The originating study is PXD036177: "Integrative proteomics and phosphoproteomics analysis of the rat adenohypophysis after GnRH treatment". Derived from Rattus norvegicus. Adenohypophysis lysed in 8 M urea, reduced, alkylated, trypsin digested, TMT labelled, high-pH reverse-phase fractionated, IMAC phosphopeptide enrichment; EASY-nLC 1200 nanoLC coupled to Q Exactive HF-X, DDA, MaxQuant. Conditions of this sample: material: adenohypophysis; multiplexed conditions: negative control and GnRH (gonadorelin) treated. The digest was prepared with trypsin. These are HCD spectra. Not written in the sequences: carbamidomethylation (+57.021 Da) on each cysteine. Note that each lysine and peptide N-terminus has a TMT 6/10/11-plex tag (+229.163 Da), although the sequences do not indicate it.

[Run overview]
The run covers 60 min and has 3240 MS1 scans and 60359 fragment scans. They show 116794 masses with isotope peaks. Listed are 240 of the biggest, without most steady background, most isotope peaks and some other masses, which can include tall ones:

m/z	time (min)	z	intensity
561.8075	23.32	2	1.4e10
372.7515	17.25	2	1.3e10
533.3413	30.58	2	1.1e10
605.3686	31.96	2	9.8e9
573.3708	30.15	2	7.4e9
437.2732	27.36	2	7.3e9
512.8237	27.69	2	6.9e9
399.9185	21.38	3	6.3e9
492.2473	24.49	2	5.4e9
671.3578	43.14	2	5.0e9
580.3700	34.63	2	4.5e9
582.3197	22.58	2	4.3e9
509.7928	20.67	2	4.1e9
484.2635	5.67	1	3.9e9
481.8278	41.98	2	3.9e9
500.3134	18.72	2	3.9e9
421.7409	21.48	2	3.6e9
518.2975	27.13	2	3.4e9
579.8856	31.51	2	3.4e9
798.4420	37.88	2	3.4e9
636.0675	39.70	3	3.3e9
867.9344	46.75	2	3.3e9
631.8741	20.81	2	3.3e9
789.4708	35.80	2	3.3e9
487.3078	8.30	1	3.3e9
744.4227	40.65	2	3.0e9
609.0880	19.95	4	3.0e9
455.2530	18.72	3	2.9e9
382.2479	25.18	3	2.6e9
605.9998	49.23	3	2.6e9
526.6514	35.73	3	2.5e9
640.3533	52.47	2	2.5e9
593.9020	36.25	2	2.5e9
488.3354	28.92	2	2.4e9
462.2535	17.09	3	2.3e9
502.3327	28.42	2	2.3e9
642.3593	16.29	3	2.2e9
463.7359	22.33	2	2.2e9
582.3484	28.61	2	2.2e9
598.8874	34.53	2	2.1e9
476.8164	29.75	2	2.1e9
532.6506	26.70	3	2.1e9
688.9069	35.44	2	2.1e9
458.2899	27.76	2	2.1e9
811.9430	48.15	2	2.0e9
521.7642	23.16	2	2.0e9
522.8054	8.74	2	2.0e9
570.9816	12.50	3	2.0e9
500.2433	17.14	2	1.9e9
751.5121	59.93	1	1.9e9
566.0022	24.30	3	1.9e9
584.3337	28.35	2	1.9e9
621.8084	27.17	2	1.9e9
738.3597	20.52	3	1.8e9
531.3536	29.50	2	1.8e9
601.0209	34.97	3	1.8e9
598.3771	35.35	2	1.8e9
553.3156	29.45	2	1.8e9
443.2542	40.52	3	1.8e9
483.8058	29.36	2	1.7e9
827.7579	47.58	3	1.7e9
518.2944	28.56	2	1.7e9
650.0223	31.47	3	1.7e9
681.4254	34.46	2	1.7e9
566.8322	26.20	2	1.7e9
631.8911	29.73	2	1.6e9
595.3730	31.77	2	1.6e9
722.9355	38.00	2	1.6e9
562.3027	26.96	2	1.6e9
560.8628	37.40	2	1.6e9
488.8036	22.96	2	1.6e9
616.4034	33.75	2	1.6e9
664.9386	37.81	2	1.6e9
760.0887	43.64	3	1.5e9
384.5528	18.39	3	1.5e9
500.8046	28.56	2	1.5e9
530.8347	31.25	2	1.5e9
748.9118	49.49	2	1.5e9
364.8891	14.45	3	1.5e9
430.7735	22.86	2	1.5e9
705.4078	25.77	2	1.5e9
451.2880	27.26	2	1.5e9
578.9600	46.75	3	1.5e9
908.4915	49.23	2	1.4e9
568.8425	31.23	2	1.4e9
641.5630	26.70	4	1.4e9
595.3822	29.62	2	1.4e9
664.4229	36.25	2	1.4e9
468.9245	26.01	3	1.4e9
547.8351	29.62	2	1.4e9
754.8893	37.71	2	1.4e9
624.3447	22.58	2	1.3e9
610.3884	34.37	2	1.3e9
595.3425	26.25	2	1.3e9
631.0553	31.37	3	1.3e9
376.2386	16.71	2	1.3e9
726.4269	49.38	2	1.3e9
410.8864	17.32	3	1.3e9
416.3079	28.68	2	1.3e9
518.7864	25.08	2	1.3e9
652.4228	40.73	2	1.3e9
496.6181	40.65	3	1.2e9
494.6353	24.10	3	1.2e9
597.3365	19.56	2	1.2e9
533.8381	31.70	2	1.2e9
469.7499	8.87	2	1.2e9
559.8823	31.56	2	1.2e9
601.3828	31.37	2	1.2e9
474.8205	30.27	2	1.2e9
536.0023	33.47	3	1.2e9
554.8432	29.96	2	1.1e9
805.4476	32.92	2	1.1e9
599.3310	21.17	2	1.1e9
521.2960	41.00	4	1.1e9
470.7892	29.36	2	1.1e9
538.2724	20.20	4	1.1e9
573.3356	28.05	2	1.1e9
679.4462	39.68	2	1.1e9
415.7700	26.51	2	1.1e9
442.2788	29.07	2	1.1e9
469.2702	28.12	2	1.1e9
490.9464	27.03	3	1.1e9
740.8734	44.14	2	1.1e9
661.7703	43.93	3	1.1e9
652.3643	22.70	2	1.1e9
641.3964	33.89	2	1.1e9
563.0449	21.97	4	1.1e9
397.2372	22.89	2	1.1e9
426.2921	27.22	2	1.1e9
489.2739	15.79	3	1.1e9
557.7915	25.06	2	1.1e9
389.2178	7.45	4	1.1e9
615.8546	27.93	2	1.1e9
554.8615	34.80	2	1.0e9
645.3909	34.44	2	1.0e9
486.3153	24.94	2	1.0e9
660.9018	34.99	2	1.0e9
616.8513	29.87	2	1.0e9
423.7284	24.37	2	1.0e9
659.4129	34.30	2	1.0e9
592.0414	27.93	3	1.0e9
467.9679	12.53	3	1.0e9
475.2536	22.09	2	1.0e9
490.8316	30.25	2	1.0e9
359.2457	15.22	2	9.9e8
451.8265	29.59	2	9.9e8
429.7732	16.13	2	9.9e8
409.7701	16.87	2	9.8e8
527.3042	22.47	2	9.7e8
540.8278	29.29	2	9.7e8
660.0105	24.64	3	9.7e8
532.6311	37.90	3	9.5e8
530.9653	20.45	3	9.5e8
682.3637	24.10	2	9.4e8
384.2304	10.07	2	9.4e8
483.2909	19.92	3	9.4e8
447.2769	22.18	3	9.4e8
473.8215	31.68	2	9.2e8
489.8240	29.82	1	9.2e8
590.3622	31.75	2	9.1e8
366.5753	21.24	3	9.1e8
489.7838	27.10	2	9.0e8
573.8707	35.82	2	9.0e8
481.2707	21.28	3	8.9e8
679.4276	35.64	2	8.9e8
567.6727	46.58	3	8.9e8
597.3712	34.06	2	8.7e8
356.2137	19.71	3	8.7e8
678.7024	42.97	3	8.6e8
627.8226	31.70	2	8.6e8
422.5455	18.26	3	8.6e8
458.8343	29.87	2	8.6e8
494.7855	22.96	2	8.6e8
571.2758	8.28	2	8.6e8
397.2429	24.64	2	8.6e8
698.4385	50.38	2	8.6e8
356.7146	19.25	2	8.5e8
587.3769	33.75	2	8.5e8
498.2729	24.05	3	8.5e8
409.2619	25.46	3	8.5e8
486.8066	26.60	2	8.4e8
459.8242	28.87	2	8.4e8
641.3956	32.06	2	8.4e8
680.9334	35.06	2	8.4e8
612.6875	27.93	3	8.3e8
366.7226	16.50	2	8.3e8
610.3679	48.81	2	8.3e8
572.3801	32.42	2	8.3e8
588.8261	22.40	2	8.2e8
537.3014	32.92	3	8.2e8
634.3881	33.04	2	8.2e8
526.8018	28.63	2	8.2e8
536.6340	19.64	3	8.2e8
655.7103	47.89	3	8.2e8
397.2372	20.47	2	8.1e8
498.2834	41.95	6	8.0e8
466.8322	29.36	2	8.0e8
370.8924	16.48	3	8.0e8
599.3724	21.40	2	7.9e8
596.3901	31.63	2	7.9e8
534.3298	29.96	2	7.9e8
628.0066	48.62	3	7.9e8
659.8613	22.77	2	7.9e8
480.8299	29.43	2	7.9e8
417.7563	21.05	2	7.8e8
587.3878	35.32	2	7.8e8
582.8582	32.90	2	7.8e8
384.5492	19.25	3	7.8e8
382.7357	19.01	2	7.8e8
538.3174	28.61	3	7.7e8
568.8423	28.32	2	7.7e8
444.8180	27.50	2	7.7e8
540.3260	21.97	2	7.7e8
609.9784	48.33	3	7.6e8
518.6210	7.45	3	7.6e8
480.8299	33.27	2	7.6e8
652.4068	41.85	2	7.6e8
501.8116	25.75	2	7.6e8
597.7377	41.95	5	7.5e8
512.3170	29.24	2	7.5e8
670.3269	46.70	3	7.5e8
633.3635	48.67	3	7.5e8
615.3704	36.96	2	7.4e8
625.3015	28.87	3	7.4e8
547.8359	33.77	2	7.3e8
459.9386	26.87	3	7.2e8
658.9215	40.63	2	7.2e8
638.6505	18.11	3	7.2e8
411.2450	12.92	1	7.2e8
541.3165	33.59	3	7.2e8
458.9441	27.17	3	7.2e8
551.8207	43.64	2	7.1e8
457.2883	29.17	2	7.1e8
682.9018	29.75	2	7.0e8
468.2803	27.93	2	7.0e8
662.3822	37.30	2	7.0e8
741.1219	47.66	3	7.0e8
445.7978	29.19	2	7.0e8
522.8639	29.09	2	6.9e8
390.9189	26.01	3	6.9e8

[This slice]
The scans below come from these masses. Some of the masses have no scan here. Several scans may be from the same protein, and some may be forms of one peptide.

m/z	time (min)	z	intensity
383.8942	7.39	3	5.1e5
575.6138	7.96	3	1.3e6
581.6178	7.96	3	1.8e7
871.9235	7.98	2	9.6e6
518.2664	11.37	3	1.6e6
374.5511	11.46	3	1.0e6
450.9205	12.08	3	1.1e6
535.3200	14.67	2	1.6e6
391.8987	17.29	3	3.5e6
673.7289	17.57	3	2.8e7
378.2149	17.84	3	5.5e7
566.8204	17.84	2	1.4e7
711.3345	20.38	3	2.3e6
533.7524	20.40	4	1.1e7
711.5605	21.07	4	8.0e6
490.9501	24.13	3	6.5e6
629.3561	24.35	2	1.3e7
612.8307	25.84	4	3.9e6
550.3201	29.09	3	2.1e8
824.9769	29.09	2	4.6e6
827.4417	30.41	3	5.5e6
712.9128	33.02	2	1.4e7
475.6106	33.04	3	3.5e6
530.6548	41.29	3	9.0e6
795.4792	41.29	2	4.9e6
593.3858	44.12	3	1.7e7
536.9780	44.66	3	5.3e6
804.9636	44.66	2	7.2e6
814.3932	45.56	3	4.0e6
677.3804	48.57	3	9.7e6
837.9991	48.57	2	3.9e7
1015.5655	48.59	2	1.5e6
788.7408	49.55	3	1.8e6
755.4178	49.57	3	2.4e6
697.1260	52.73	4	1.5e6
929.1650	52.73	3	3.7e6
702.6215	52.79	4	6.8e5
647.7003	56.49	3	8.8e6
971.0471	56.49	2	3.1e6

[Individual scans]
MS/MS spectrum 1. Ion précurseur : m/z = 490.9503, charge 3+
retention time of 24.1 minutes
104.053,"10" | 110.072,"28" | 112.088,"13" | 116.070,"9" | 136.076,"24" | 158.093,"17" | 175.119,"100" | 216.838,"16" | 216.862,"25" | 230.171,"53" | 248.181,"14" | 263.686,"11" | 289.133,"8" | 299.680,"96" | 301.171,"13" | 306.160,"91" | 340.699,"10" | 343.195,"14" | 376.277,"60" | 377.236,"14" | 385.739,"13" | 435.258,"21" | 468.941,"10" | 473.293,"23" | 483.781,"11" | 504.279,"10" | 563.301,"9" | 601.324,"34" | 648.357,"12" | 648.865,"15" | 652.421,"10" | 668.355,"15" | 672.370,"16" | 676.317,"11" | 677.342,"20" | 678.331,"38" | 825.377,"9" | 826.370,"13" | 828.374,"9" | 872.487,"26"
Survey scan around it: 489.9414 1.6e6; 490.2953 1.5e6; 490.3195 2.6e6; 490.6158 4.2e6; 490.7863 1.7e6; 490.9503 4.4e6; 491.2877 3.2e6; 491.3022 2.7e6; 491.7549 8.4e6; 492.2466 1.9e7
Assigned peaks: 175.12 y1 +R | 504.28 y4 +LTD | 601.32 y5 +P | 301.17 y5^2 | 672.37 y6 +A | 872.49 y8 +SI | 299.68 b3^2 +RPD | 343.20 b4^2 +S | 435.26 b6^2 +IA | 483.78 b7^2 +P | 648.36 b10^2 +LTD | 158.09 y1-NH3 | 668.36 b4-NH3 | 112.09 immonium R-NH3 | 230.17 intact tag
Best match: RPDSIAPLTDR at M+1
Certainty: firm

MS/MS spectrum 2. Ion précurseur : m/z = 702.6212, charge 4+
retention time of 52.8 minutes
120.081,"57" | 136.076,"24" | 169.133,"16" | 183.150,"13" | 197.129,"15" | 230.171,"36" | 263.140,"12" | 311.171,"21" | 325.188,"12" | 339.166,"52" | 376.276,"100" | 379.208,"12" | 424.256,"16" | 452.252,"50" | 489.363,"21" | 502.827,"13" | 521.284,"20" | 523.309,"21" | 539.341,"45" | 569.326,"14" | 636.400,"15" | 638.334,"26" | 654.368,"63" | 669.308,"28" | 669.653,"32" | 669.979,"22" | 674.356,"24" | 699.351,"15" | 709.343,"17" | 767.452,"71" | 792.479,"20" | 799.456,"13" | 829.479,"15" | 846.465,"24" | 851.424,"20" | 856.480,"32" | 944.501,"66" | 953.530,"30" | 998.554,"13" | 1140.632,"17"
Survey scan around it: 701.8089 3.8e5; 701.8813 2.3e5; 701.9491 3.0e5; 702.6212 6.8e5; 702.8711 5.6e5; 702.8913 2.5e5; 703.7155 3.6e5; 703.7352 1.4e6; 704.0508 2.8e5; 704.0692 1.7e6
Assigned peaks: 376.28 y1 +K | 489.36 y2 +I | 709.34 y10^2 | 851.42 y13^2 +GNL | 846.47 b6 | 325.19 int. NLP | 120.08 immonium F | 136.08 immonium Y | 230.17 intact tag
Best match: SPPYTAFLGNLPYDVTEDSIK and a sodium ion in place of a proton (+21.982 Da), position not fixed by the fragments
Certainty: tentative

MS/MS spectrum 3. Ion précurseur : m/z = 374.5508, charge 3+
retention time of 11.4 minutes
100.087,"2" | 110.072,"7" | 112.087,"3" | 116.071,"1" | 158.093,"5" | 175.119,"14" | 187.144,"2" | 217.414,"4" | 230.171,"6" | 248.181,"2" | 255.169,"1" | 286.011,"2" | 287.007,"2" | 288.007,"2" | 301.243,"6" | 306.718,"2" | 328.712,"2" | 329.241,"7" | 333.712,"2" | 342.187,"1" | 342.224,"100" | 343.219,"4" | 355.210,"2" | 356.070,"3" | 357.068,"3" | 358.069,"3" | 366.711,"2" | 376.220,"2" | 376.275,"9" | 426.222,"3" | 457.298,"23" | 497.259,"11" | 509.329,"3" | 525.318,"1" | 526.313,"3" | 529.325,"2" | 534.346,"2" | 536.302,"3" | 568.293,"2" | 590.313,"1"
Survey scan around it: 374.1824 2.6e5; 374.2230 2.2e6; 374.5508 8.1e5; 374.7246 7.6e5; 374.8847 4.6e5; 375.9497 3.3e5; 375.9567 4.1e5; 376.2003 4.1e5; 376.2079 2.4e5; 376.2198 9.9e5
Assigned peaks: 175.12 y1 +R | 426.22 y3 +NH | 497.26 y4 +A | 568.29 y5 +A | 457.30 b2 +LN | 158.09 y1-NH3 | 110.07 immonium H | 112.09 immonium R-NH3 | 230.17 intact tag
Best match: LNPAANHR
Certainty: firm

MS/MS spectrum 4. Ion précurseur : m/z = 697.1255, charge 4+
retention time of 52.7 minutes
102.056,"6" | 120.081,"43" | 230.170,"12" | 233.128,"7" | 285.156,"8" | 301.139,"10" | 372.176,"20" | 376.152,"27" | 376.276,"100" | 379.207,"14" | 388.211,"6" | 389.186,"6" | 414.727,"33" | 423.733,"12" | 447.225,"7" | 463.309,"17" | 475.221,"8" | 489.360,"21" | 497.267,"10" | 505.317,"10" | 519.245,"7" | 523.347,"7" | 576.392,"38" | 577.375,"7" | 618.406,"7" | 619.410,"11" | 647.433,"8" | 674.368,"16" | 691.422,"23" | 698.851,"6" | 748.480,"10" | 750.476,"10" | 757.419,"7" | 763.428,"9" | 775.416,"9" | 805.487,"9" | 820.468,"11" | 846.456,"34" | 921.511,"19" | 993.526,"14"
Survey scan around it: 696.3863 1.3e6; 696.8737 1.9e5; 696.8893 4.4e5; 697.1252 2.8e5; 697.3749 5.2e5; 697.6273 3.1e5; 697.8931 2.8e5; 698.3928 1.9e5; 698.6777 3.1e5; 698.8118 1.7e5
Assigned peaks: 376.28 y1 +K | 489.36 y2 +I | 576.39 y3 +S | 691.42 y4 +D | 820.47 y5 +E | 921.51 y6 +T | 674.37 b4 | 775.42 b5 +T | 846.46 b6 +A | 993.53 b7 +F | 285.16 int. LGN | 376.15 int. PYD | 475.22 int. PYDV | 102.06 immonium E | 120.08 immonium F | 230.17 intact tag
Best match: SPPYTAFLGNLPYDVTEDSIK
Certainty: firm

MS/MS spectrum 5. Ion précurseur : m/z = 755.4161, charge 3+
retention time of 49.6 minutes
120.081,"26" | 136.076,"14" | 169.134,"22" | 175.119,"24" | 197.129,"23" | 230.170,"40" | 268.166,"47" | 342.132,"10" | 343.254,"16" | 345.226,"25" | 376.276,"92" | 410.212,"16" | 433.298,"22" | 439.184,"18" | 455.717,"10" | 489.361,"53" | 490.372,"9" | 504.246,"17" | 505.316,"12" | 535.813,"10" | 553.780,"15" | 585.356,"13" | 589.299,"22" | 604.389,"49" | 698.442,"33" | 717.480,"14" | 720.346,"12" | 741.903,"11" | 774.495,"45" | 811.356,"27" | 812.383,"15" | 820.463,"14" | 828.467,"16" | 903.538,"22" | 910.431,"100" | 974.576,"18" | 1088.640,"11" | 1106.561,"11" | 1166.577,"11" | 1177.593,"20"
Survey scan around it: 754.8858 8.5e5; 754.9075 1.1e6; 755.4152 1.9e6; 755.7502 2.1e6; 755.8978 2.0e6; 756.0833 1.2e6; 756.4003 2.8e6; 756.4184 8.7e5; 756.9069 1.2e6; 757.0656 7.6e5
Assigned peaks: 376.28 y1 +K | 489.36 y2 +I | 604.39 y3 +D | 717.48 y4 +L | 774.50 y5 +G | 903.54 y6 +E | 974.58 y7 +A | 811.36 b5 | 910.43 b6 +V | 1106.56 b8 +PV | 1177.59 b9 +A | 169.13 int. VP-CO | 197.13 int. VP | 268.17 int. PVA | 136.08 immonium Y | 230.17 intact tag
Best match: NGYSCVPVALAEGLDIK
Certainty: firm

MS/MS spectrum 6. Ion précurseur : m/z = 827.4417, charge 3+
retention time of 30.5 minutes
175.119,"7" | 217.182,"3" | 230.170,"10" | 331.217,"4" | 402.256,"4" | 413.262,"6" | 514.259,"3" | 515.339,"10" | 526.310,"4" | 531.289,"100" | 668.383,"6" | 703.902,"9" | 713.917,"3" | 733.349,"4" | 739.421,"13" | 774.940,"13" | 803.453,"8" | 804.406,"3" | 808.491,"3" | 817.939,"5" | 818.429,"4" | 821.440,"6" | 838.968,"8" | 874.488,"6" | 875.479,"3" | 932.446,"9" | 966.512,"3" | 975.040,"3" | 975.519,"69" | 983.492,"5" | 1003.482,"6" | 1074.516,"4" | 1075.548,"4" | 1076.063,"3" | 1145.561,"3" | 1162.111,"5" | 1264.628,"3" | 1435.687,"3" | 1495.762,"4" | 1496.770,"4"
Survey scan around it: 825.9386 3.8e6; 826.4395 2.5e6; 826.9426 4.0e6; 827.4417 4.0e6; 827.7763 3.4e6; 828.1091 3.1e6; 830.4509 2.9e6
Assigned peaks: 175.12 y1 +R | 531.29 y5 | 733.35 y7 +SD | 932.45 y10 +GAA | 1003.48 y11 +A | 1074.52 y12 +A | 1145.56 y13 +A | 983.49 y22^2 | 1075.55 y24^2 +AL | 331.22 b1 +T | 402.26 b2 +A | 515.34 b3 +L | 413.26 b6^2 +PGR | 526.31 b8^2 +PE | 668.38 b12^2 | 703.90 b13^2 +A | 739.42 b14^2 +A | 774.94 b15^2 +A | 803.45 b16^2 +G | 838.97 b17^2 +A | 874.49 b18^2 +A | 975.52 b20^2 +SD | 514.26 y5-NH3 | 808.49 b6-NH3 | 966.51 b20-H2O^2 | 821.44 p-H2O^3 | 230.17 intact tag
Best match: TALPGRPEAAAAAAAGAASDPATSR
Certainty: firm

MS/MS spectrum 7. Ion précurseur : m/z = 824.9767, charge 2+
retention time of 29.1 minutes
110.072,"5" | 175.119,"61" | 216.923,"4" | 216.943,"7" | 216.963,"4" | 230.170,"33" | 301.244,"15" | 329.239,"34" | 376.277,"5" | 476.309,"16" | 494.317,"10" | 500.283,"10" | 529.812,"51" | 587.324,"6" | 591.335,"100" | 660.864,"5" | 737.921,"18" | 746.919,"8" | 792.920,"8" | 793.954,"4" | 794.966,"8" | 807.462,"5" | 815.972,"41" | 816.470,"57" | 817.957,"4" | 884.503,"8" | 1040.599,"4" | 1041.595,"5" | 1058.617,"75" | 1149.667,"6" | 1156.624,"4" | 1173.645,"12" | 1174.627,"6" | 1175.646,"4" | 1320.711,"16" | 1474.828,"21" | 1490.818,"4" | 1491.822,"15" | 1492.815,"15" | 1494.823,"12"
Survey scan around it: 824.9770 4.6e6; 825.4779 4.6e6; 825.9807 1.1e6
Assigned peaks: 175.12 y1 +R | 500.28 y4 +PID | 1058.62 y8 | 529.81 y8^2 | 1173.65 y9 +N(deam) | 587.32 y9^2 | 1320.71 y10 +F | 660.86 y10^2 | 329.24 b1 +V | 476.31 b2 +F | 591.34 b3 +N(deam) | 1149.67 b7 | 1474.83 b10 +PID | 737.92 b10^2 | 1040.60 y8-H2O | 1041.60 y8-NH3 | 1156.62 y9-NH3 | 301.24 a1 | 815.97 p-H2O^2 | 816.47 p-NH3^2 | 230.17 intact tag
Best match: VFN(deam)GSGKPIDR
Certainty: firm

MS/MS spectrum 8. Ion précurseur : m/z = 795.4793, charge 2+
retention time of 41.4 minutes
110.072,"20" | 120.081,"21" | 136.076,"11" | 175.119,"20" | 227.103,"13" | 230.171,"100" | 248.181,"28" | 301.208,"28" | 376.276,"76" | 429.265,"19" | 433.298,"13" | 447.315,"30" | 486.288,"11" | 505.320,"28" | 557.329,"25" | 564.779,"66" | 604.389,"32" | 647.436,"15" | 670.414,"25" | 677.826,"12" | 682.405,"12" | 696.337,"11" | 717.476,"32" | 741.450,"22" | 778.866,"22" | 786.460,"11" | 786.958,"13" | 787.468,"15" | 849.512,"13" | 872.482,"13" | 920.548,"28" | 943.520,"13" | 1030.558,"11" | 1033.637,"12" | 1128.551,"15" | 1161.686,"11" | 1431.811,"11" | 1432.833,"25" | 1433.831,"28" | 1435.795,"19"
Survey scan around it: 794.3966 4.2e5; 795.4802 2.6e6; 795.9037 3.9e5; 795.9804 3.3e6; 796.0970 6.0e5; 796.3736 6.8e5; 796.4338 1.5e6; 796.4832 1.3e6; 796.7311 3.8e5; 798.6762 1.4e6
Assigned peaks: 376.28 y1 +K | 447.32 y2 +A | 647.44 y4 +SI | 849.51 y6 +MA | 920.55 y7 +A | 1033.64 y8 +I | 1161.69 y10 +GA | 301.21 b1 +A | 429.27 b2 +Q | 486.29 b3 +G | 557.33 b4 +A | 670.41 b5 +I | 741.45 b6 +A | 872.48 b7 +M | 943.52 b8 +A | 1030.56 b9 +S | 786.46 p-H2O^2 | 786.96 p-NH3^2 | 230.17 intact tag
Best match: AQGAIAMASIAK
Certainty: firm

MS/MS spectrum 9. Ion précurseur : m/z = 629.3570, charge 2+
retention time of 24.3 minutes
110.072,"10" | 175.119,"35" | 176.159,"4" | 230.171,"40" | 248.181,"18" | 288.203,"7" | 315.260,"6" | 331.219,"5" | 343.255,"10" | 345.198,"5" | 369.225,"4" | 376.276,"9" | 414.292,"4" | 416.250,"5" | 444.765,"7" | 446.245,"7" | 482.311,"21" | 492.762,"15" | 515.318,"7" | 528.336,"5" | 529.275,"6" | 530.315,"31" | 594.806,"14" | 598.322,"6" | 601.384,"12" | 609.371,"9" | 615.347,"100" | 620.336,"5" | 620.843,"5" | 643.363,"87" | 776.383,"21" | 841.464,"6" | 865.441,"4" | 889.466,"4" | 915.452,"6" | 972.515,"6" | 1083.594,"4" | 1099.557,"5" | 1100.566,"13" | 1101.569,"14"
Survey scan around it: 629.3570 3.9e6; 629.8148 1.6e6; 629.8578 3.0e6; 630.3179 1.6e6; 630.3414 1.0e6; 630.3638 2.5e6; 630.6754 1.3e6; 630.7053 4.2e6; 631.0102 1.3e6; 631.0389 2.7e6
Assigned peaks: 175.12 y1 +R | 615.35 y5 | 915.45 y8 +AND | 343.26 b1 +L | 414.29 b2 +A | 528.34 b3 +N | 643.36 b4 +D | 841.46 b6 +PT | 1083.59 b8 +IE | 598.32 y5-NH3 | 315.26 a1 | 620.84 p-NH3^2 | 230.17 intact tag
Best match: LANDPTIER
Certainty: firm

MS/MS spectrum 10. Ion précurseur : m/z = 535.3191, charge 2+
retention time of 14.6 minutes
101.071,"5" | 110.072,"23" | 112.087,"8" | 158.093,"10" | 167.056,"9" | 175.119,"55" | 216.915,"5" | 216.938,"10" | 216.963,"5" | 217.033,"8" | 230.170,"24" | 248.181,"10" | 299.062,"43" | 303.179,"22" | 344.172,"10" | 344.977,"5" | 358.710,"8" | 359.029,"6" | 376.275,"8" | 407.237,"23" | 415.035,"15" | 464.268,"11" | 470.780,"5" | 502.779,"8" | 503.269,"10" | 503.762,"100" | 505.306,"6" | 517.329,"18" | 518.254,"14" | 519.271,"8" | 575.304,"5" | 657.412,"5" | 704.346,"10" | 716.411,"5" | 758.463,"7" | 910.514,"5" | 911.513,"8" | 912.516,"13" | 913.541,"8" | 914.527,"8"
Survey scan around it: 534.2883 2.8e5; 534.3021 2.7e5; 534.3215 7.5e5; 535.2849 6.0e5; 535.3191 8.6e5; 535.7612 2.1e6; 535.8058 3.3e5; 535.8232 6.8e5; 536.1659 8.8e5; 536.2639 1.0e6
Assigned peaks: 175.12 y1 +R | 657.41 b4 | 758.46 b5 +T | 158.09 y1-NH3 | 110.07 immonium H | 112.09 immonium R-NH3 | 230.17 intact tag
Best match: SNLITHR
Certainty: good

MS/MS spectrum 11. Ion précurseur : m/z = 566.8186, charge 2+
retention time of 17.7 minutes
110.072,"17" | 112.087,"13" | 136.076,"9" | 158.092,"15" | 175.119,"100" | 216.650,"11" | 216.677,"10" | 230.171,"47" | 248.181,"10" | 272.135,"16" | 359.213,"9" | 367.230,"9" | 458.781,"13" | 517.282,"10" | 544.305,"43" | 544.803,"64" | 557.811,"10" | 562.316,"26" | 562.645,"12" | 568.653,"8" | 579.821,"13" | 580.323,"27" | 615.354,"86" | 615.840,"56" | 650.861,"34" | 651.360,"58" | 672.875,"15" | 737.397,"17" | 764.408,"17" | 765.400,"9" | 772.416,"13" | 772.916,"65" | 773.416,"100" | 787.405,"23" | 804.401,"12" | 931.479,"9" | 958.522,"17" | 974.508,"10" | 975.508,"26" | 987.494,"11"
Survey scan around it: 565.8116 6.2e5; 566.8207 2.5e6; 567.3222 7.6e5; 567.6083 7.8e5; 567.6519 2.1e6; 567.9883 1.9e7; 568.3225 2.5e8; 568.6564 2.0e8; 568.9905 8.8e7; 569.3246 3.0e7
Assigned peaks: 175.12 y1 +R | 804.40 y6 | 958.52 b6 | 158.09 y1-NH3 | 557.81 p-H2O^2 | 110.07 immonium H | 112.09 immonium R-NH3 | 136.08 immonium Y | 230.17 intact tag
Best match: VHSYLER
Certainty: good

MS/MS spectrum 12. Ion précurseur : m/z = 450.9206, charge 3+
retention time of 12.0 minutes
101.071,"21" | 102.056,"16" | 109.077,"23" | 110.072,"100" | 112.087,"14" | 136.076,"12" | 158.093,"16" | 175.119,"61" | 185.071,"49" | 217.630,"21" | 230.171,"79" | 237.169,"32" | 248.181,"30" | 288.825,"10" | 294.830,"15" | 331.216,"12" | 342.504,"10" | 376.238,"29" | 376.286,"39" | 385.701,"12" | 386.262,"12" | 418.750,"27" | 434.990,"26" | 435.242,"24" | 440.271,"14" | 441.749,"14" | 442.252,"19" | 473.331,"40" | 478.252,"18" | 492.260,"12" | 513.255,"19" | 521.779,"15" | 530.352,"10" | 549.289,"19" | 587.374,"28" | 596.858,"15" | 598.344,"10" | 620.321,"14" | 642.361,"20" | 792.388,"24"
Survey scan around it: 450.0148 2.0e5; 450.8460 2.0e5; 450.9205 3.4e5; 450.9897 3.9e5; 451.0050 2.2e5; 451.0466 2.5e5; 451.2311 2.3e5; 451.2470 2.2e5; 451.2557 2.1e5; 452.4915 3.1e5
Assigned peaks: 473.33 y2 +PK | 237.17 y2^2 | 530.35 y3 +G | 587.37 y4 +G | 331.22 b1 +T | 478.25 b2 +M(ox) | 549.29 b3 +A | 101.07 immonium Q | 230.17 intact tag
Best match: TM(ox)ASQGGPK
Certainty: firm

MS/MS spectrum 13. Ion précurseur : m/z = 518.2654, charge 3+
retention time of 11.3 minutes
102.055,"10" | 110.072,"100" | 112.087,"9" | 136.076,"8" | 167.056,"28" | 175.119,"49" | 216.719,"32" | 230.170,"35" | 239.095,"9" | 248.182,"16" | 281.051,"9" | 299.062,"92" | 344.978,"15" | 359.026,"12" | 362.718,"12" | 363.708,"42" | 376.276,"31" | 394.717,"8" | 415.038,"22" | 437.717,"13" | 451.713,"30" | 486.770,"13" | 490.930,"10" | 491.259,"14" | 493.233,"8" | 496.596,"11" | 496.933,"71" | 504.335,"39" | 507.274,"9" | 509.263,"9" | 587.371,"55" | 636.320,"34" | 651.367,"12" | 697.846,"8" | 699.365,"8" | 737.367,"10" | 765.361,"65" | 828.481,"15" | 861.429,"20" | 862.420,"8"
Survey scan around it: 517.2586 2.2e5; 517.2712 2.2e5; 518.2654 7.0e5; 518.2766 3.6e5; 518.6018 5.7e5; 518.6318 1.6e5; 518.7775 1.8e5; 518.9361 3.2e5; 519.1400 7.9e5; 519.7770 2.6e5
Assigned peaks: 376.28 y1 +K | 504.34 y2 +Q | 651.37 y3 +M(ox) | 394.72 y4^2 +H | 507.27 b2 +NY | 636.32 b3 +E | 765.36 b4 +E | 451.71 b5^2 +H | 587.37 y3-CH4SO | 362.72 y4-CH4SO^2 | 737.37 a4 | 496.93 p-CH4SO^3 | 102.06 immonium E | 110.07 immonium H | 136.08 immonium Y | 230.17 intact tag
Best match: NYEEHM(ox)QK
Certainty: firm

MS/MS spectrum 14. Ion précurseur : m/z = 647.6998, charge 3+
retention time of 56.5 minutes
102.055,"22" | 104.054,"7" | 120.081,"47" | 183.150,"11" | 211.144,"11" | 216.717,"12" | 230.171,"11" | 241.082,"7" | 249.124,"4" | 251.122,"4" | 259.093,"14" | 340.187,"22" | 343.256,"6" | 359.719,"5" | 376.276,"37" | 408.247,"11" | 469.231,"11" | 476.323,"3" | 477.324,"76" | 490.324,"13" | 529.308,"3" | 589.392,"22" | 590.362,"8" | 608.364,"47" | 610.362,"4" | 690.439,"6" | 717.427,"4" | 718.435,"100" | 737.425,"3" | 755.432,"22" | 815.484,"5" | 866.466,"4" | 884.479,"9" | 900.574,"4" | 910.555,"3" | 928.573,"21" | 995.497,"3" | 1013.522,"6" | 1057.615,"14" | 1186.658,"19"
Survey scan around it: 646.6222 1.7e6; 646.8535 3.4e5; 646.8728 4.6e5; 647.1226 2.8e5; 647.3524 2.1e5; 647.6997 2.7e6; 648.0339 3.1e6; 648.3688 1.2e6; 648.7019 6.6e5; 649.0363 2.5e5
Assigned peaks: 376.28 y1 +K | 477.32 y2 +T | 608.36 y3 +M | 755.43 y4 +F | 884.48 y5 +E | 1013.52 y6 +E | 343.26 b1 +L | 490.32 b2 +F | 589.39 b3 +V | 718.44 b4 +E | 815.48 b5 +P | 928.57 b6 +L | 1057.62 b7 +E | 1186.66 b8 +E | 737.43 y4-H2O | 866.47 y5-H2O | 910.56 b6-H2O | 690.44 a4 | 900.57 a6 | 183.15 int. PL-CO | 211.14 int. PL | 241.08 int. EE-H2O | 259.09 int. EE | 340.19 int. EPL | 469.23 int. EPLE | 102.06 immonium E | 104.05 immonium M | 120.08 immonium F | 230.17 intact tag
Best match: LFVEPLEEFMTK
Certainty: firm

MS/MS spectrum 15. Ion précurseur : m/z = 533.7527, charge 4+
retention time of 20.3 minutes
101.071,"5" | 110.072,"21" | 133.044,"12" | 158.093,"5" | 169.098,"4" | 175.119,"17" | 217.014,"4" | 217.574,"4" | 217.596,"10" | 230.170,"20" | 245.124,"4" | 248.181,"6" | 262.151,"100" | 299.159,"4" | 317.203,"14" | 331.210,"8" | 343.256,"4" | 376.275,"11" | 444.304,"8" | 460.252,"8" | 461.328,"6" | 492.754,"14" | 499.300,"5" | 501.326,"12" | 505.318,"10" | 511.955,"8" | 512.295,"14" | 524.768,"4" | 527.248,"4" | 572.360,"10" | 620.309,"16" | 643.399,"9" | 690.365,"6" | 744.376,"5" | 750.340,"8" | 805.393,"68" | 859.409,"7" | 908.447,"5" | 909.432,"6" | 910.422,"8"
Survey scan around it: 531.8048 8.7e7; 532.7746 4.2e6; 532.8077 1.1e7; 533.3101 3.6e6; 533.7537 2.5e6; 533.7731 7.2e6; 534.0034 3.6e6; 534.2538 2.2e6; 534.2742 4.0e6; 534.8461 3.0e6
Assigned peaks: 175.12 y1 +R | 331.21 y3 +GV | 460.25 y4 +E | 299.16 y5^2 +H | 744.38 y6 +F | 859.41 y7 +D | 527.25 y9^2 +GH | 343.26 b1 +L | 444.30 b2 +T | 572.36 b3 +Q | 643.40 b4 +A | 158.09 y1-NH3 | 101.07 immonium Q | 110.07 immonium H | 133.04 immonium C(cam) | 230.17 intact tag
Best match: LTQACM(ox)EGHDFHEGVR
Certainty: firm

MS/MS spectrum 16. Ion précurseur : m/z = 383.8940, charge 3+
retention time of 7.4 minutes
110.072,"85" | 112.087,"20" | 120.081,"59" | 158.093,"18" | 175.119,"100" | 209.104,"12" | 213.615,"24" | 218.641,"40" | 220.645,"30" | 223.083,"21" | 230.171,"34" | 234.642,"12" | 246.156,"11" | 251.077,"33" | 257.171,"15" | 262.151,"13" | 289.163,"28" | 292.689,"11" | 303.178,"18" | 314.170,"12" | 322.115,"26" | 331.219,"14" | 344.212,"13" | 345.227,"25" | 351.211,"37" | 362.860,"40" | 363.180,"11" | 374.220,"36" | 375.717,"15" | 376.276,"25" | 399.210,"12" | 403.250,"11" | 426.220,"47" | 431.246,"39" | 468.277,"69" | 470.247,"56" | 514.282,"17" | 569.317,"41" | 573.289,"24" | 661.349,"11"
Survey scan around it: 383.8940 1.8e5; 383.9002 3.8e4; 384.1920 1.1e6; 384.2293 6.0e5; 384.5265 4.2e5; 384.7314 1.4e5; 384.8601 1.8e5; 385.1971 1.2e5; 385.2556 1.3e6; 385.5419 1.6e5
Assigned peaks: 175.12 y1 +R | 262.15 y2 +S | 399.21 y3 +H | 470.25 y4 +A | 569.32 y5 +V | 331.22 b1 +T | 468.28 b2 +H | 234.64 b2^2 | 158.09 y1-NH3 | 110.07 immonium H | 112.09 immonium R-NH3 | 230.17 intact tag
Best match: THLVAHSR
Certainty: firm

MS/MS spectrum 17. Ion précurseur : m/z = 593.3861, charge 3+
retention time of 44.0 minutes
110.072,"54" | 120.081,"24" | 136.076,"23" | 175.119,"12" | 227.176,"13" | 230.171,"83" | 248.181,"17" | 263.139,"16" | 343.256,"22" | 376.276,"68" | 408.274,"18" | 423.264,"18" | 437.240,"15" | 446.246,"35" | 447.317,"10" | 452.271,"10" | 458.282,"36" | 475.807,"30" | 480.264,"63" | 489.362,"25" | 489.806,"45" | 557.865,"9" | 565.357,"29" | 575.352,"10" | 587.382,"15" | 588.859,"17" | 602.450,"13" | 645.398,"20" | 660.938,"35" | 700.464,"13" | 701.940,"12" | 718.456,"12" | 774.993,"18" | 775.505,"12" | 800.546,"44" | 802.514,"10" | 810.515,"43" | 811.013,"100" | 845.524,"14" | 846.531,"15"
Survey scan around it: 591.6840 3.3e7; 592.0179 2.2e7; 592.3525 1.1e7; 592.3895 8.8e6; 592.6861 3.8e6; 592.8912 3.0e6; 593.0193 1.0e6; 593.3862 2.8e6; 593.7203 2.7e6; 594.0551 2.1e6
Assigned peaks: 376.28 y1 +K | 489.36 y2 +L | 602.45 y3 +L | 800.55 y5 +PT | 660.94 y7^2 +KY | 718.46 y8^2 +D | 343.26 b1 +L | 458.28 b2 +D | 408.27 b3^2 +K | 489.81 b4^2 +Y | 588.86 b6^2 +PT | 645.40 b7^2 +L | 701.94 b8^2 +L | 587.38 p-H2O^3 | 136.08 immonium Y | 230.17 intact tag
Best match: LDKYPTLLK
Certainty: firm

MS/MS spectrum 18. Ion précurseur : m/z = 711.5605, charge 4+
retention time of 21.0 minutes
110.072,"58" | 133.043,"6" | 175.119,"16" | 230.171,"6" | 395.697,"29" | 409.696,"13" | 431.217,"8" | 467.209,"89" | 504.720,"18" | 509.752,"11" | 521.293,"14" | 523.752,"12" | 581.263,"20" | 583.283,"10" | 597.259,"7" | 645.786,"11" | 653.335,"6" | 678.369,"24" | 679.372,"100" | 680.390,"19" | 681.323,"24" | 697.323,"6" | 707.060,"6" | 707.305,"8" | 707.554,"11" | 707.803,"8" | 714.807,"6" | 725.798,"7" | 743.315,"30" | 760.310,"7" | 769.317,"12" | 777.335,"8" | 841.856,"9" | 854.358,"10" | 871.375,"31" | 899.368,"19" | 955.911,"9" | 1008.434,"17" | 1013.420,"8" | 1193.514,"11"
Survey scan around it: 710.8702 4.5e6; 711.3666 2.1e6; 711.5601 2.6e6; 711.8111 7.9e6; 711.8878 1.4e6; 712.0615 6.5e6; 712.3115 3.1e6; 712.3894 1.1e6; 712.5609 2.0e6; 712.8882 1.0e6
Assigned peaks: 175.12 y1 +R | 583.28 y5 | 743.32 y6 +C | 871.38 y7 +Q | 1008.43 y8 +H | 504.72 y8^2 | 1193.51 y10 +GQ | 597.26 y10^2 | 697.32 y12^2 +SL | 777.34 y13^2 +C | 841.86 y14^2 +E | 899.37 y15^2 +D | 955.91 y16^2 +I | 1013.42 y17^2 +D | 521.29 b2 +YQ | 681.32 b3 +C | 409.70 b4^2 +H | 467.21 b5^2 +D | 523.75 b6^2 +I | 581.26 b7^2 +D | 645.79 b8^2 +E | 725.80 b9^2 +C | 769.32 b10^2 +S | 760.31 b10-H2O^2 | 653.34 a3 | 707.06 p-H2O^4 | 707.31 p-NH3^4 | 110.07 immonium H | 133.04 immonium C(cam) | 230.17 intact tag | 707.55 p-NH3^4 iso1 | 707.80 p-NH3^4 iso2
Best match: YQCHDIDECSLGQHQCSSYAR
Certainty: firm

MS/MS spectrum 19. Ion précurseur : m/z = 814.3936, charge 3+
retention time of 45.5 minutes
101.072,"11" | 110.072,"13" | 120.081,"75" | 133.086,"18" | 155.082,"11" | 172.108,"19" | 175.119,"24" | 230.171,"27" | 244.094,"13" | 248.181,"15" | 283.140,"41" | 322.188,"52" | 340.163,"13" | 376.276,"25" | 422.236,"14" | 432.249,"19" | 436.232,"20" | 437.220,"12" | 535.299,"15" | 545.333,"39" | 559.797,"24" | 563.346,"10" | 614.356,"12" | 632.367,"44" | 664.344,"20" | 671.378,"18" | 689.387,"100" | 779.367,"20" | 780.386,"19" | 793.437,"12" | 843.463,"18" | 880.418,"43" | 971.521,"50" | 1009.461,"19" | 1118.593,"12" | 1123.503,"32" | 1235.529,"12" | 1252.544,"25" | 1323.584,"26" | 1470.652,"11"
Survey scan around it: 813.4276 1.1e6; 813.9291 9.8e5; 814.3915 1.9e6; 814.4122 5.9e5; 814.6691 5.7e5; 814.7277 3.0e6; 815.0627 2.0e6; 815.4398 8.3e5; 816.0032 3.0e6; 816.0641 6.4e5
Assigned peaks: 175.12 y1 +R | 322.19 y2 +F | 436.23 y3 +N | 535.30 y4 +V | 664.34 y5 +E | 779.37 y6 +N(deam) | 880.42 y7 +T | 1009.46 y8 +E | 1123.50 y9 +N | 1252.54 y10 +E | 1323.58 y11 +A | 1470.65 y12 +F | 432.25 b2 +AM | 545.33 b3 +L | 632.37 b4 +S | 689.39 b5 +G | 843.46 b7 +PG | 971.52 b8 +Q | 1118.59 b9 +F | 1235.53 y10-NH3 | 614.36 b4-H2O | 671.38 b5-H2O | 155.08 int. GP | 244.09 int. EN | 283.14 int. PGQ | 340.16 int. GPGQ | 101.07 immonium Q | 120.08 immonium F | 230.17 intact tag
Best match: AMLSGPGQFAENETN(deam)EVNFR
Certainty: firm

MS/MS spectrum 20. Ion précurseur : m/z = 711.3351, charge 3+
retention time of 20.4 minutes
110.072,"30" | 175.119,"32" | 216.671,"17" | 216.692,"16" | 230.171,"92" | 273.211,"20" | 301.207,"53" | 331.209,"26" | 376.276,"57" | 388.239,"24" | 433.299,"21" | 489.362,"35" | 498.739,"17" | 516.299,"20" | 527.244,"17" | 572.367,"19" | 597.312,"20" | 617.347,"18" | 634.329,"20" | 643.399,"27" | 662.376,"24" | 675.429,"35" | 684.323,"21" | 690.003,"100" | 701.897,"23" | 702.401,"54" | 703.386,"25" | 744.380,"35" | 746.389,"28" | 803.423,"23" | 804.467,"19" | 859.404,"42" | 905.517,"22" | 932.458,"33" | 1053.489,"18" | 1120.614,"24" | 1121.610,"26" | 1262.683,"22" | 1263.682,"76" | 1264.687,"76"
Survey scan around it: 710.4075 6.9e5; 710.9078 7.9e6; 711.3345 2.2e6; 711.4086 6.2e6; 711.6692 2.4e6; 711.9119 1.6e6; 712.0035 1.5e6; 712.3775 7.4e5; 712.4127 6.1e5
The same neutral mass as scan 15, in a different charge state and at about the same time. Recurring here: that scan's b3, b4, y1, y3, y6, y7 and y9^2.
Assigned peaks: 175.12 y1 +R | 331.21 y3 +GV | 597.31 y5 +HE | 744.38 y6 +F | 859.40 y7 +D | 498.74 y8^2 +H | 1053.49 y9 +G | 527.24 y9^2 | 572.37 b3 +LTQ | 643.40 b4 +A | 803.42 b5 +C | 932.46 b6-H2O | 690.00 p-CH4SO^3 | 110.07 immonium H | 230.17 intact tag
Best match: LTQACM(ox)EGHDFHEGVR
Certainty: firm

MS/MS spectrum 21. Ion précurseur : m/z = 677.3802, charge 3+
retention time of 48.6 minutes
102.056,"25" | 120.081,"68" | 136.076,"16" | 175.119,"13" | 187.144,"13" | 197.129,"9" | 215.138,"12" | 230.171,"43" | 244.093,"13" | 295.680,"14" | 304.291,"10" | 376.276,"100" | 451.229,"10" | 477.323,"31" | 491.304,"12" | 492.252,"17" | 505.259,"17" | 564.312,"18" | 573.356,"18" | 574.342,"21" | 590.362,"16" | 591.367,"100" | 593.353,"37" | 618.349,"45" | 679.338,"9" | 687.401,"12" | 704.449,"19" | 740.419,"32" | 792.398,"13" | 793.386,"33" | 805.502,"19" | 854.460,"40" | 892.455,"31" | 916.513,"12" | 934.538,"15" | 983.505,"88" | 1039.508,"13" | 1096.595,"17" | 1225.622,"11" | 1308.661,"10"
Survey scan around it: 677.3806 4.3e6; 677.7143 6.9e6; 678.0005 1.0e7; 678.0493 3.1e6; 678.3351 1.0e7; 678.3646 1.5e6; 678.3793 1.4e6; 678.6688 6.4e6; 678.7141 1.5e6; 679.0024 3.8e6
Assigned peaks: 376.28 y1 +K | 477.32 y2 +T | 591.37 y3 +N | 704.45 y4 +I | 805.50 y5 +T | 934.54 y6 +E | 593.35 b3 +LSY | 740.42 b4 +F | 854.46 b5 +N | 983.51 b6 +E | 1096.60 b7 +L | 1225.62 b8 +E | 573.36 y3-H2O | 574.34 y3-NH3 | 1308.66 b9-H2O | 187.14 int. TI-CO | 197.13 int. TI-H2O | 215.14 int. TI | 244.09 int. NE | 102.06 immonium E | 120.08 immonium F | 136.08 immonium Y | 230.17 intact tag
Best match: LSYFNELETINTK
Certainty: firm

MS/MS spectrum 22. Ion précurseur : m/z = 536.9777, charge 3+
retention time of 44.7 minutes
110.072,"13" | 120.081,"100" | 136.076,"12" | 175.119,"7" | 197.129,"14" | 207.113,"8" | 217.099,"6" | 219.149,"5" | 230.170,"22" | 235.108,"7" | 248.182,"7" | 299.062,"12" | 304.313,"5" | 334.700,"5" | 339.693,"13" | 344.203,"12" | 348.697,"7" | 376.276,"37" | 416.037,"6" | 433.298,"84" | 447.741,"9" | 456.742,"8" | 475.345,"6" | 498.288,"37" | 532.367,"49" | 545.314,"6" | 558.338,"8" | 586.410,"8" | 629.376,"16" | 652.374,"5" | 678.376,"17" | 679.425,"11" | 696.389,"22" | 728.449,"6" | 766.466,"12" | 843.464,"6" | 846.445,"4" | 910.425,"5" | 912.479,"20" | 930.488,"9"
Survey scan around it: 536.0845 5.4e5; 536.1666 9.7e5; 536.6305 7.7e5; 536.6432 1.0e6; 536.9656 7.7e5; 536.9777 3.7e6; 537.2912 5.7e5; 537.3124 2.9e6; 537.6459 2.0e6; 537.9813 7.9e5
Assigned peaks: 376.28 y1 +K | 433.30 y2 +G | 532.37 y3 +V | 766.47 y5 +SF | 498.29 b4 | 696.39 b6 +PT | 843.46 b7 +F | 930.49 b8 +S | 678.38 b6-H2O | 912.48 b8-H2O | 207.11 int. FS-CO | 217.10 int. FS-H2O | 235.11 int. FS | 120.08 immonium F | 230.17 intact tag
Best match: GGPGPTFSFVGK
Certainty: firm

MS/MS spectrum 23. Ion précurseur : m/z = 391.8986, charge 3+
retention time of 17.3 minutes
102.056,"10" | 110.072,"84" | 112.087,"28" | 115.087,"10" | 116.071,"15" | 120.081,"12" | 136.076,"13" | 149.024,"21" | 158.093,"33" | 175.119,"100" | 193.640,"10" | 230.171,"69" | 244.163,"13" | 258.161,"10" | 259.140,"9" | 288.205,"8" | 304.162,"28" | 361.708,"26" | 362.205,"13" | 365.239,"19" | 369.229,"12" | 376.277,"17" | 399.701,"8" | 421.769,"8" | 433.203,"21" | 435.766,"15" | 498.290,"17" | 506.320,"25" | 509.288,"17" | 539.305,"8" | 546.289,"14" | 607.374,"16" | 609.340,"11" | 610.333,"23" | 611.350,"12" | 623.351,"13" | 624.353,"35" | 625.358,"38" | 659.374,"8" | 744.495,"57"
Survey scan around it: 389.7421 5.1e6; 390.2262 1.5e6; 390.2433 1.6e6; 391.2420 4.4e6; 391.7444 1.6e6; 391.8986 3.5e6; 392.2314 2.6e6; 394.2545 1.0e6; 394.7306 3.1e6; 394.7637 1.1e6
Assigned peaks: 175.12 y1 +R | 304.16 y2 +E | 433.20 y3 +E | 546.29 y4 +L | 659.37 y5 +I | 193.64 b1^2 +R | 258.16 b2^2 +E | 435.77 b5^2 +ILE | 158.09 y1-NH3 | 498.29 b2-NH3 | 102.06 immonium E | 112.09 immonium R-NH3 | 230.17 intact tag
Best match: REILEER
Certainty: good
Competing matches: ERLLEER (speculative)
More than one sequence is compatible with the scan.

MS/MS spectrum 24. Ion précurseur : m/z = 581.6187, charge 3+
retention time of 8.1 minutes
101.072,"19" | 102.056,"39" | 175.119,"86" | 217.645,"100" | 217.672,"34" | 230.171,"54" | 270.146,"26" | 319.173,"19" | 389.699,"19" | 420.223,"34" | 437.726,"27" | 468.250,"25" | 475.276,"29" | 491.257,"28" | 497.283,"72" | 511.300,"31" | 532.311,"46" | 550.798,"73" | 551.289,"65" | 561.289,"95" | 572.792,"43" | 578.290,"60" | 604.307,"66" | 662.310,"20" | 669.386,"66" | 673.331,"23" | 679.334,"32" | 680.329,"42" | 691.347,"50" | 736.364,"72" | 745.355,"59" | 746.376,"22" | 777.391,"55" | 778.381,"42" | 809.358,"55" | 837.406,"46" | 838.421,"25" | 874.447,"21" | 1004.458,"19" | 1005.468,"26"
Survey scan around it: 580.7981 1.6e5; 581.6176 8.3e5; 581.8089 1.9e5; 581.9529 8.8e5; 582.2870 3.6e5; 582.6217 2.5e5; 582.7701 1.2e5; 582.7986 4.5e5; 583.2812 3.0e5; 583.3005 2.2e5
Assigned peaks: 175.12 y1 +R | 319.17 y3 +SG | 420.22 y4 +T | 491.26 y5 +A | 578.29 y6 +S | 679.33 y7 +T | 736.36 y8 +G | 837.41 y9 +T | 475.28 b3 +TGS | 604.31 b4 +E | 691.35 b5 +S | 778.38 b6 +S | 662.31 y7-NH3 | 673.33 b5-H2O | 101.07 immonium Q | 102.06 immonium E | 230.17 intact tag
Best match: TGSESSQTGTSATSGR
Certainty: firm

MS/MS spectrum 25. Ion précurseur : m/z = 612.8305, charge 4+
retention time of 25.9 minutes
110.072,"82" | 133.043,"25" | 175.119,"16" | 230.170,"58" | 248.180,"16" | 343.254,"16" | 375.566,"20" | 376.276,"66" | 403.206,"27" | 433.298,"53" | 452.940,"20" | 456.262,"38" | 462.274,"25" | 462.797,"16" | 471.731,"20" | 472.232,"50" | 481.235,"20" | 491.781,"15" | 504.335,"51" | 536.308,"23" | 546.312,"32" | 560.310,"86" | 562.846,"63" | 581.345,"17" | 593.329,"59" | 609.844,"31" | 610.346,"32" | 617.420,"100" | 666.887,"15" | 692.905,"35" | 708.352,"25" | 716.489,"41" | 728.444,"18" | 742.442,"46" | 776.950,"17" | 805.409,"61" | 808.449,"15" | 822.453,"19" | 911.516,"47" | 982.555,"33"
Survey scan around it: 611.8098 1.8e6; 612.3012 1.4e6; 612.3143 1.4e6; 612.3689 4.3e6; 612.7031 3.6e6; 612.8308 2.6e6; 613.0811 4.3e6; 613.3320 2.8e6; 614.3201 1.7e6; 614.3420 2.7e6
Assigned peaks: 376.28 y1 +K | 433.30 y2 +G | 593.33 y3 +C | 708.35 y4 +D | 805.41 y5 +P | 403.21 y5^2 | 343.25 b1 +I | 562.85 b6^2 | 375.57 b6^3 | 692.91 b8^2 +PY | 462.27 b8^3 | 742.44 b9^2 +V | 822.45 b10^2 +C | 110.07 immonium H | 133.04 immonium C(cam) | 230.17 intact tag
Best match: IHTGEKPYVCPDCGK
Certainty: firm
Looks chimeric with: RIEPADAHVLQK (3+, m/z 612.37): 504.34 y2 | 617.42 y3 | 716.49 y4 | 911.52 b6 | 982.56 b7

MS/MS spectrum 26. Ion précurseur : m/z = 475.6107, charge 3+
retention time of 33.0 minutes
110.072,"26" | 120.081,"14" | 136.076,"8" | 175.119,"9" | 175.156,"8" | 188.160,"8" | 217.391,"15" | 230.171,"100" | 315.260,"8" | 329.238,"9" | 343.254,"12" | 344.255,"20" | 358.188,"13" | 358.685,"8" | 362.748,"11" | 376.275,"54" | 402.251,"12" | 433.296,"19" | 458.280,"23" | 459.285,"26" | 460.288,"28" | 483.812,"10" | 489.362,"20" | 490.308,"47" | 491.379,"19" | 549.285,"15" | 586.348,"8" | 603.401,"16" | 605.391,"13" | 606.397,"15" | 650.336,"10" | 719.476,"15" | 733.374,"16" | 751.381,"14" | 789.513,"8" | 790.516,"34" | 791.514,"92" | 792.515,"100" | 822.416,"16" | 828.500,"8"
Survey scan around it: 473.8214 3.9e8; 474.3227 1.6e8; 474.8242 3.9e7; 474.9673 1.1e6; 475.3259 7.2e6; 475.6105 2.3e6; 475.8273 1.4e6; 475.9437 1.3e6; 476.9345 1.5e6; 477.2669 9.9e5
Assigned peaks: 376.28 y1 +K | 603.40 y3 +IN | 549.29 b3 +GFD | 650.34 b4 +T | 751.38 b5 +T | 822.42 b6 +A | 733.37 b5-H2O | 120.08 immonium F | 230.17 intact tag
Best match: GFDTTAINK
Certainty: firm

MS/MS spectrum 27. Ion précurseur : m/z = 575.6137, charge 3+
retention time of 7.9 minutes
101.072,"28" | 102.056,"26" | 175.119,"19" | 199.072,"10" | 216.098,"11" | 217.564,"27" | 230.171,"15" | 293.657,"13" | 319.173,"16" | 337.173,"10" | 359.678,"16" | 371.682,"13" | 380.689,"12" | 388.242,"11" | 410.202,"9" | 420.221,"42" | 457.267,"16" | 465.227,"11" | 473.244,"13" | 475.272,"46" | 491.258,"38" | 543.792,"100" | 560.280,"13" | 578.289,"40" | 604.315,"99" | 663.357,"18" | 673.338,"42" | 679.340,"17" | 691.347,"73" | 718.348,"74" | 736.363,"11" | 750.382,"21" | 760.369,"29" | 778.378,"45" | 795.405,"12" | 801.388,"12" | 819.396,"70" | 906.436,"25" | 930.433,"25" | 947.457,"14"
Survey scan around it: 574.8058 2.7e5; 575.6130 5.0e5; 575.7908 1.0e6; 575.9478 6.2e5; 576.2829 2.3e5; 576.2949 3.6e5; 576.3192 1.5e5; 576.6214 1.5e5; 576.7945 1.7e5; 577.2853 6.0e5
Assigned peaks: none
Best match: not identified

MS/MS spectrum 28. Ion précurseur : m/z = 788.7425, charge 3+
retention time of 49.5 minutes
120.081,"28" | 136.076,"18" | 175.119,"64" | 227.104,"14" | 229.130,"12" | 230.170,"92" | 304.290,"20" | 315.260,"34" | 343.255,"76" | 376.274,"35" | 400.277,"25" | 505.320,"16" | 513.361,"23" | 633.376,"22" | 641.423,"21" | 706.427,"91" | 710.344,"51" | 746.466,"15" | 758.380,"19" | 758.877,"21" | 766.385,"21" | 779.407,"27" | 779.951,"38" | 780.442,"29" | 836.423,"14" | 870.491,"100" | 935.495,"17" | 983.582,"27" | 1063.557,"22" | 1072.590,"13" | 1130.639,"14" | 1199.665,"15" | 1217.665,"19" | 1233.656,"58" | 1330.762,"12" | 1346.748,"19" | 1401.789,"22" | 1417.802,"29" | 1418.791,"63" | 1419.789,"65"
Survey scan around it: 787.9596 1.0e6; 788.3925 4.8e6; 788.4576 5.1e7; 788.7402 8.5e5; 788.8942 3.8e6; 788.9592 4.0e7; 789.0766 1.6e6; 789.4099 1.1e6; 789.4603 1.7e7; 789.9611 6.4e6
Assigned peaks: 376.27 y1 +K | 505.32 y2 +E | 633.38 y3 +Q | 746.47 y4 +I | 1072.59 y6 +YY | 836.42 b5 | 120.08 immonium F | 136.08 immonium Y | 230.17 intact tag
Best match: QM(ox)PSFPEMVYYIQEK
Certainty: good

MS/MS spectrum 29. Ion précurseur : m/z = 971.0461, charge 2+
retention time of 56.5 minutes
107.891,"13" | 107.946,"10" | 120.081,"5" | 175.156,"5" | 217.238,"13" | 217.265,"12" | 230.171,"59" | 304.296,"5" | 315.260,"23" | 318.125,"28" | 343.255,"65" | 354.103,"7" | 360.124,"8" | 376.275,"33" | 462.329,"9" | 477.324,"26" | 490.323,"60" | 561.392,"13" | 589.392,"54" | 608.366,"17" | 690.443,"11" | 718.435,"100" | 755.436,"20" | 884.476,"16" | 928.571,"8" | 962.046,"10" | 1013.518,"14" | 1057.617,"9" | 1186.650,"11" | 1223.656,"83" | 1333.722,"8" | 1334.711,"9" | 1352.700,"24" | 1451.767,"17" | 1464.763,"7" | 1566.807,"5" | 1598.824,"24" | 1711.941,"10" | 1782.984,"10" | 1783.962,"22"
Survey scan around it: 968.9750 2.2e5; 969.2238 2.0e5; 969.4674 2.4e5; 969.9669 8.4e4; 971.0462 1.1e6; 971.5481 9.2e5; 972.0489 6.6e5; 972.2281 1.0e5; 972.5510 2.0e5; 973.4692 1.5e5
Same neutral mass as scan 14, at another charge and at about the same time. The peaks in common include scan 14's b7, b8, y1, y2, y3, y4, y5 and y6.
Assigned peaks: 376.28 y1 +K | 477.32 y2 +T | 608.37 y3 +M | 755.44 y4 +F | 884.48 y5 +E | 1013.52 y6 +E | 1223.66 y8 +PL | 1352.70 y9 +E | 1451.77 y10 +V | 1598.82 y11 +F | 343.26 b1 +L | 490.32 b2 +F | 589.39 b3 +V | 718.44 b4 +E | 928.57 b6 +PL | 1057.62 b7 +E | 1186.65 b8 +E | 1333.72 b9 +F | 1464.76 b10 +M | 315.26 a1 | 462.33 a2 | 561.39 a3 | 690.44 a4 | 962.05 p-H2O^2 | 120.08 immonium F | 230.17 intact tag
Best match: LFVEPLEEFMTK
Certainty: firm

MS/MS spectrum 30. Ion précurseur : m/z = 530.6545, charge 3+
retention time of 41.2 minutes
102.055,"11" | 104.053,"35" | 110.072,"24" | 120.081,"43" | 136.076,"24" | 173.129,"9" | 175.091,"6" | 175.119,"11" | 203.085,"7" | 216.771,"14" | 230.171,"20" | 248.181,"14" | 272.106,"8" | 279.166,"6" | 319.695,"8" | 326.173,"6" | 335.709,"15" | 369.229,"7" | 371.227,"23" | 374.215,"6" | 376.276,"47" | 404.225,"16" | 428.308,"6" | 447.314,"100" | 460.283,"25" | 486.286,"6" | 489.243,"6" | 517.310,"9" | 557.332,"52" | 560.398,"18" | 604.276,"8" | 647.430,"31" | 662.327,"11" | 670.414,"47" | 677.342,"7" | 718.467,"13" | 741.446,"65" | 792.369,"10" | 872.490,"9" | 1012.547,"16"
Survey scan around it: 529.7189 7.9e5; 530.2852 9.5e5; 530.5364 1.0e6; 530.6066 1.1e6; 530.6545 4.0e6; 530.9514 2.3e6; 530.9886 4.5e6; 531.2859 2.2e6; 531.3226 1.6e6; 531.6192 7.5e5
Same neutral mass as scan 8, at another charge and at about the same time. The peaks in common include scan 8's b3, b5, b6, b7, y1, y2 and y4.
Assigned peaks: 376.28 y1 +K | 447.31 y2 +A | 560.40 y3 +I | 647.43 y4 +S | 718.47 y5 +A | 486.29 b3 +AQG | 670.41 b5 +AI | 741.45 b6 +A | 872.49 b7 +M | 1012.55 b9-H2O | 175.09 int. AM-CO | 203.09 int. AM | 104.05 immonium M | 230.17 intact tag
Best match: AQGAIAMASIAK
Certainty: firm
Looks chimeric with: VVELEDCITQR (3+, m/z 530.95): 175.12 y1 | 404.23 y3 | 428.31 b2 | 517.31 y4 | 677.34 y5 | 792.37 y6

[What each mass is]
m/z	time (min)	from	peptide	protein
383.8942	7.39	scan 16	THLVAHSR	Repin1
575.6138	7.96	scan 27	no label	-
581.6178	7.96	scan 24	TGSESSQTGTSATSGR	Eif4b
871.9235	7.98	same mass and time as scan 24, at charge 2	TGSESSQTGTSATSGR	Eif4b
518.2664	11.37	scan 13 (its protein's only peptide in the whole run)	NYEEHM(ox)QK	Mrps15 (rests on one peptide)
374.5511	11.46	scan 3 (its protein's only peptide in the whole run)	LNPAANHR	Gde1 (rests on one peptide)
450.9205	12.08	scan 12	TM(ox)ASQGGPK	Cog3
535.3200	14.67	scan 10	SNLITHR	Repin1
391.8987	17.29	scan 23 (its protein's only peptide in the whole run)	REILEER	Tbc1d22a (rests on one peptide)
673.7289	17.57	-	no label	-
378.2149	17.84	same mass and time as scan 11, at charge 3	VHSYLER	Kdm1a
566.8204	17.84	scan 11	VHSYLER	Kdm1a
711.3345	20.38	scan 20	LTQACM(ox)EGHDFHEGVR	Hibch
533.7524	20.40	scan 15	LTQACM(ox)EGHDFHEGVR	Hibch
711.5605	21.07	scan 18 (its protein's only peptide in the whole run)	YQCHDIDECSLGQHQCSSYAR	Npnt (rests on one peptide)
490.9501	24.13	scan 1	RPDSIAPLTDR at M+1	Cog3
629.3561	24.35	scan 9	LANDPTIER	Atp6v1b2
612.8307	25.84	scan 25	IHTGEKPYVCPDCGK	Repin1
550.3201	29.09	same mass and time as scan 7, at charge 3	VFN(deam)GSGKPIDR	Atp6v1b2
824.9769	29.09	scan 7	VFN(deam)GSGKPIDR	Atp6v1b2
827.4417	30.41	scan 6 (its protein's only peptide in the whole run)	TALPGRPEAAAAAAAGAASDPATSR	Naa30 (rests on one peptide)
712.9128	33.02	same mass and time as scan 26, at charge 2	GFDTTAINK	Arhgef7
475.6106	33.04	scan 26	GFDTTAINK	Arhgef7
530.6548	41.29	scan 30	AQGAIAMASIAK	Ecpas
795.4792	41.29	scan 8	AQGAIAMASIAK	Ecpas
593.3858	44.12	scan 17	LDKYPTLLK	Arhgef7
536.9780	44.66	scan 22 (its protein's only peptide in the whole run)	GGPGPTFSFVGK	Trir (rests on one peptide)
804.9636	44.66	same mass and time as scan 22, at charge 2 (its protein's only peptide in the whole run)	GGPGPTFSFVGK	Trir (rests on one peptide)
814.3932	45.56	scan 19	AMLSGPGQFAENETN(deam)EVNFR	Eloc
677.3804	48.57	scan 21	LSYFNELETINTK	Cog3
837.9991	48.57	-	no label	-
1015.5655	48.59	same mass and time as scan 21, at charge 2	LSYFNELETINTK	Cog3
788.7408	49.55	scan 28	QM(ox)PSFPEMVYYIQEK	Ecpas
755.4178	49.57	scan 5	NGYSCVPVALAEGLDIK	Kdm1a
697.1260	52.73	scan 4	SPPYTAFLGNLPYDVTEDSIK	Eif4b
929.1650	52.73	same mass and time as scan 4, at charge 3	SPPYTAFLGNLPYDVTEDSIK	Eif4b
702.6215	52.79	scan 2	SPPYTAFLGNLPYDVTEDSIK, carrying a sodium ion in place of a proton (+21.982 Da) at an undetermined site (only a guess)	Eif4b, if the peptide is right
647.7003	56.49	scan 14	LFVEPLEEFMTK	Cog3
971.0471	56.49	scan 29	LFVEPLEEFMTK	Cog3

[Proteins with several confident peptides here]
- Scans 1, 12, 14, 21 and 29: 4 peptides of Conserved oligomeric Golgi complex subunit 3 (Cog3, A0ABK0LEZ8). These scans cover residues 94-104, 263-275, 773-784 and 790-798 of its 887 residues.
- Scans 4 and 24: 2 peptides of Eukaryotic translation initiation factor 4B (Eif4b, Q5RKG9). These scans cover residues 93-113 and 420-435 of its 611 residues. Scan 2 may belong here too.
- Scans 5 and 11: 2 peptides of Lysine-specific histone demethylase (Kdm1a, A0ABK0LI04). These scans cover residues 252-258 and 569-585 of its 860 residues.
- Scans 7 and 9: 2 peptides of V-type proton ATPase subunit B, brain isoform (Atp6v1b2, P62815). These scans cover residues 131-141 and 263-271 of its 511 residues.
- Scans 8, 28 and 30: 2 peptides of Ecm29 proteasome adaptor and scaffold (Ecpas, A0A8I6A123). These scans cover residues 592-606 and 1584-1595 of its 1884 residues.
- Scans 10, 16 and 25: 3 peptides of DNA-binding protein REPIN1 (Repin1, Q68H95). These scans cover residues 397-404, 461-475 and 509-515 of its 548 residues.
- Scans 17 and 26: 2 peptides of Rho guanine nucleotide exchange factor 7 (Arhgef7, O55043). These scans cover residues 83-91 and 232-240 of its 646 residues.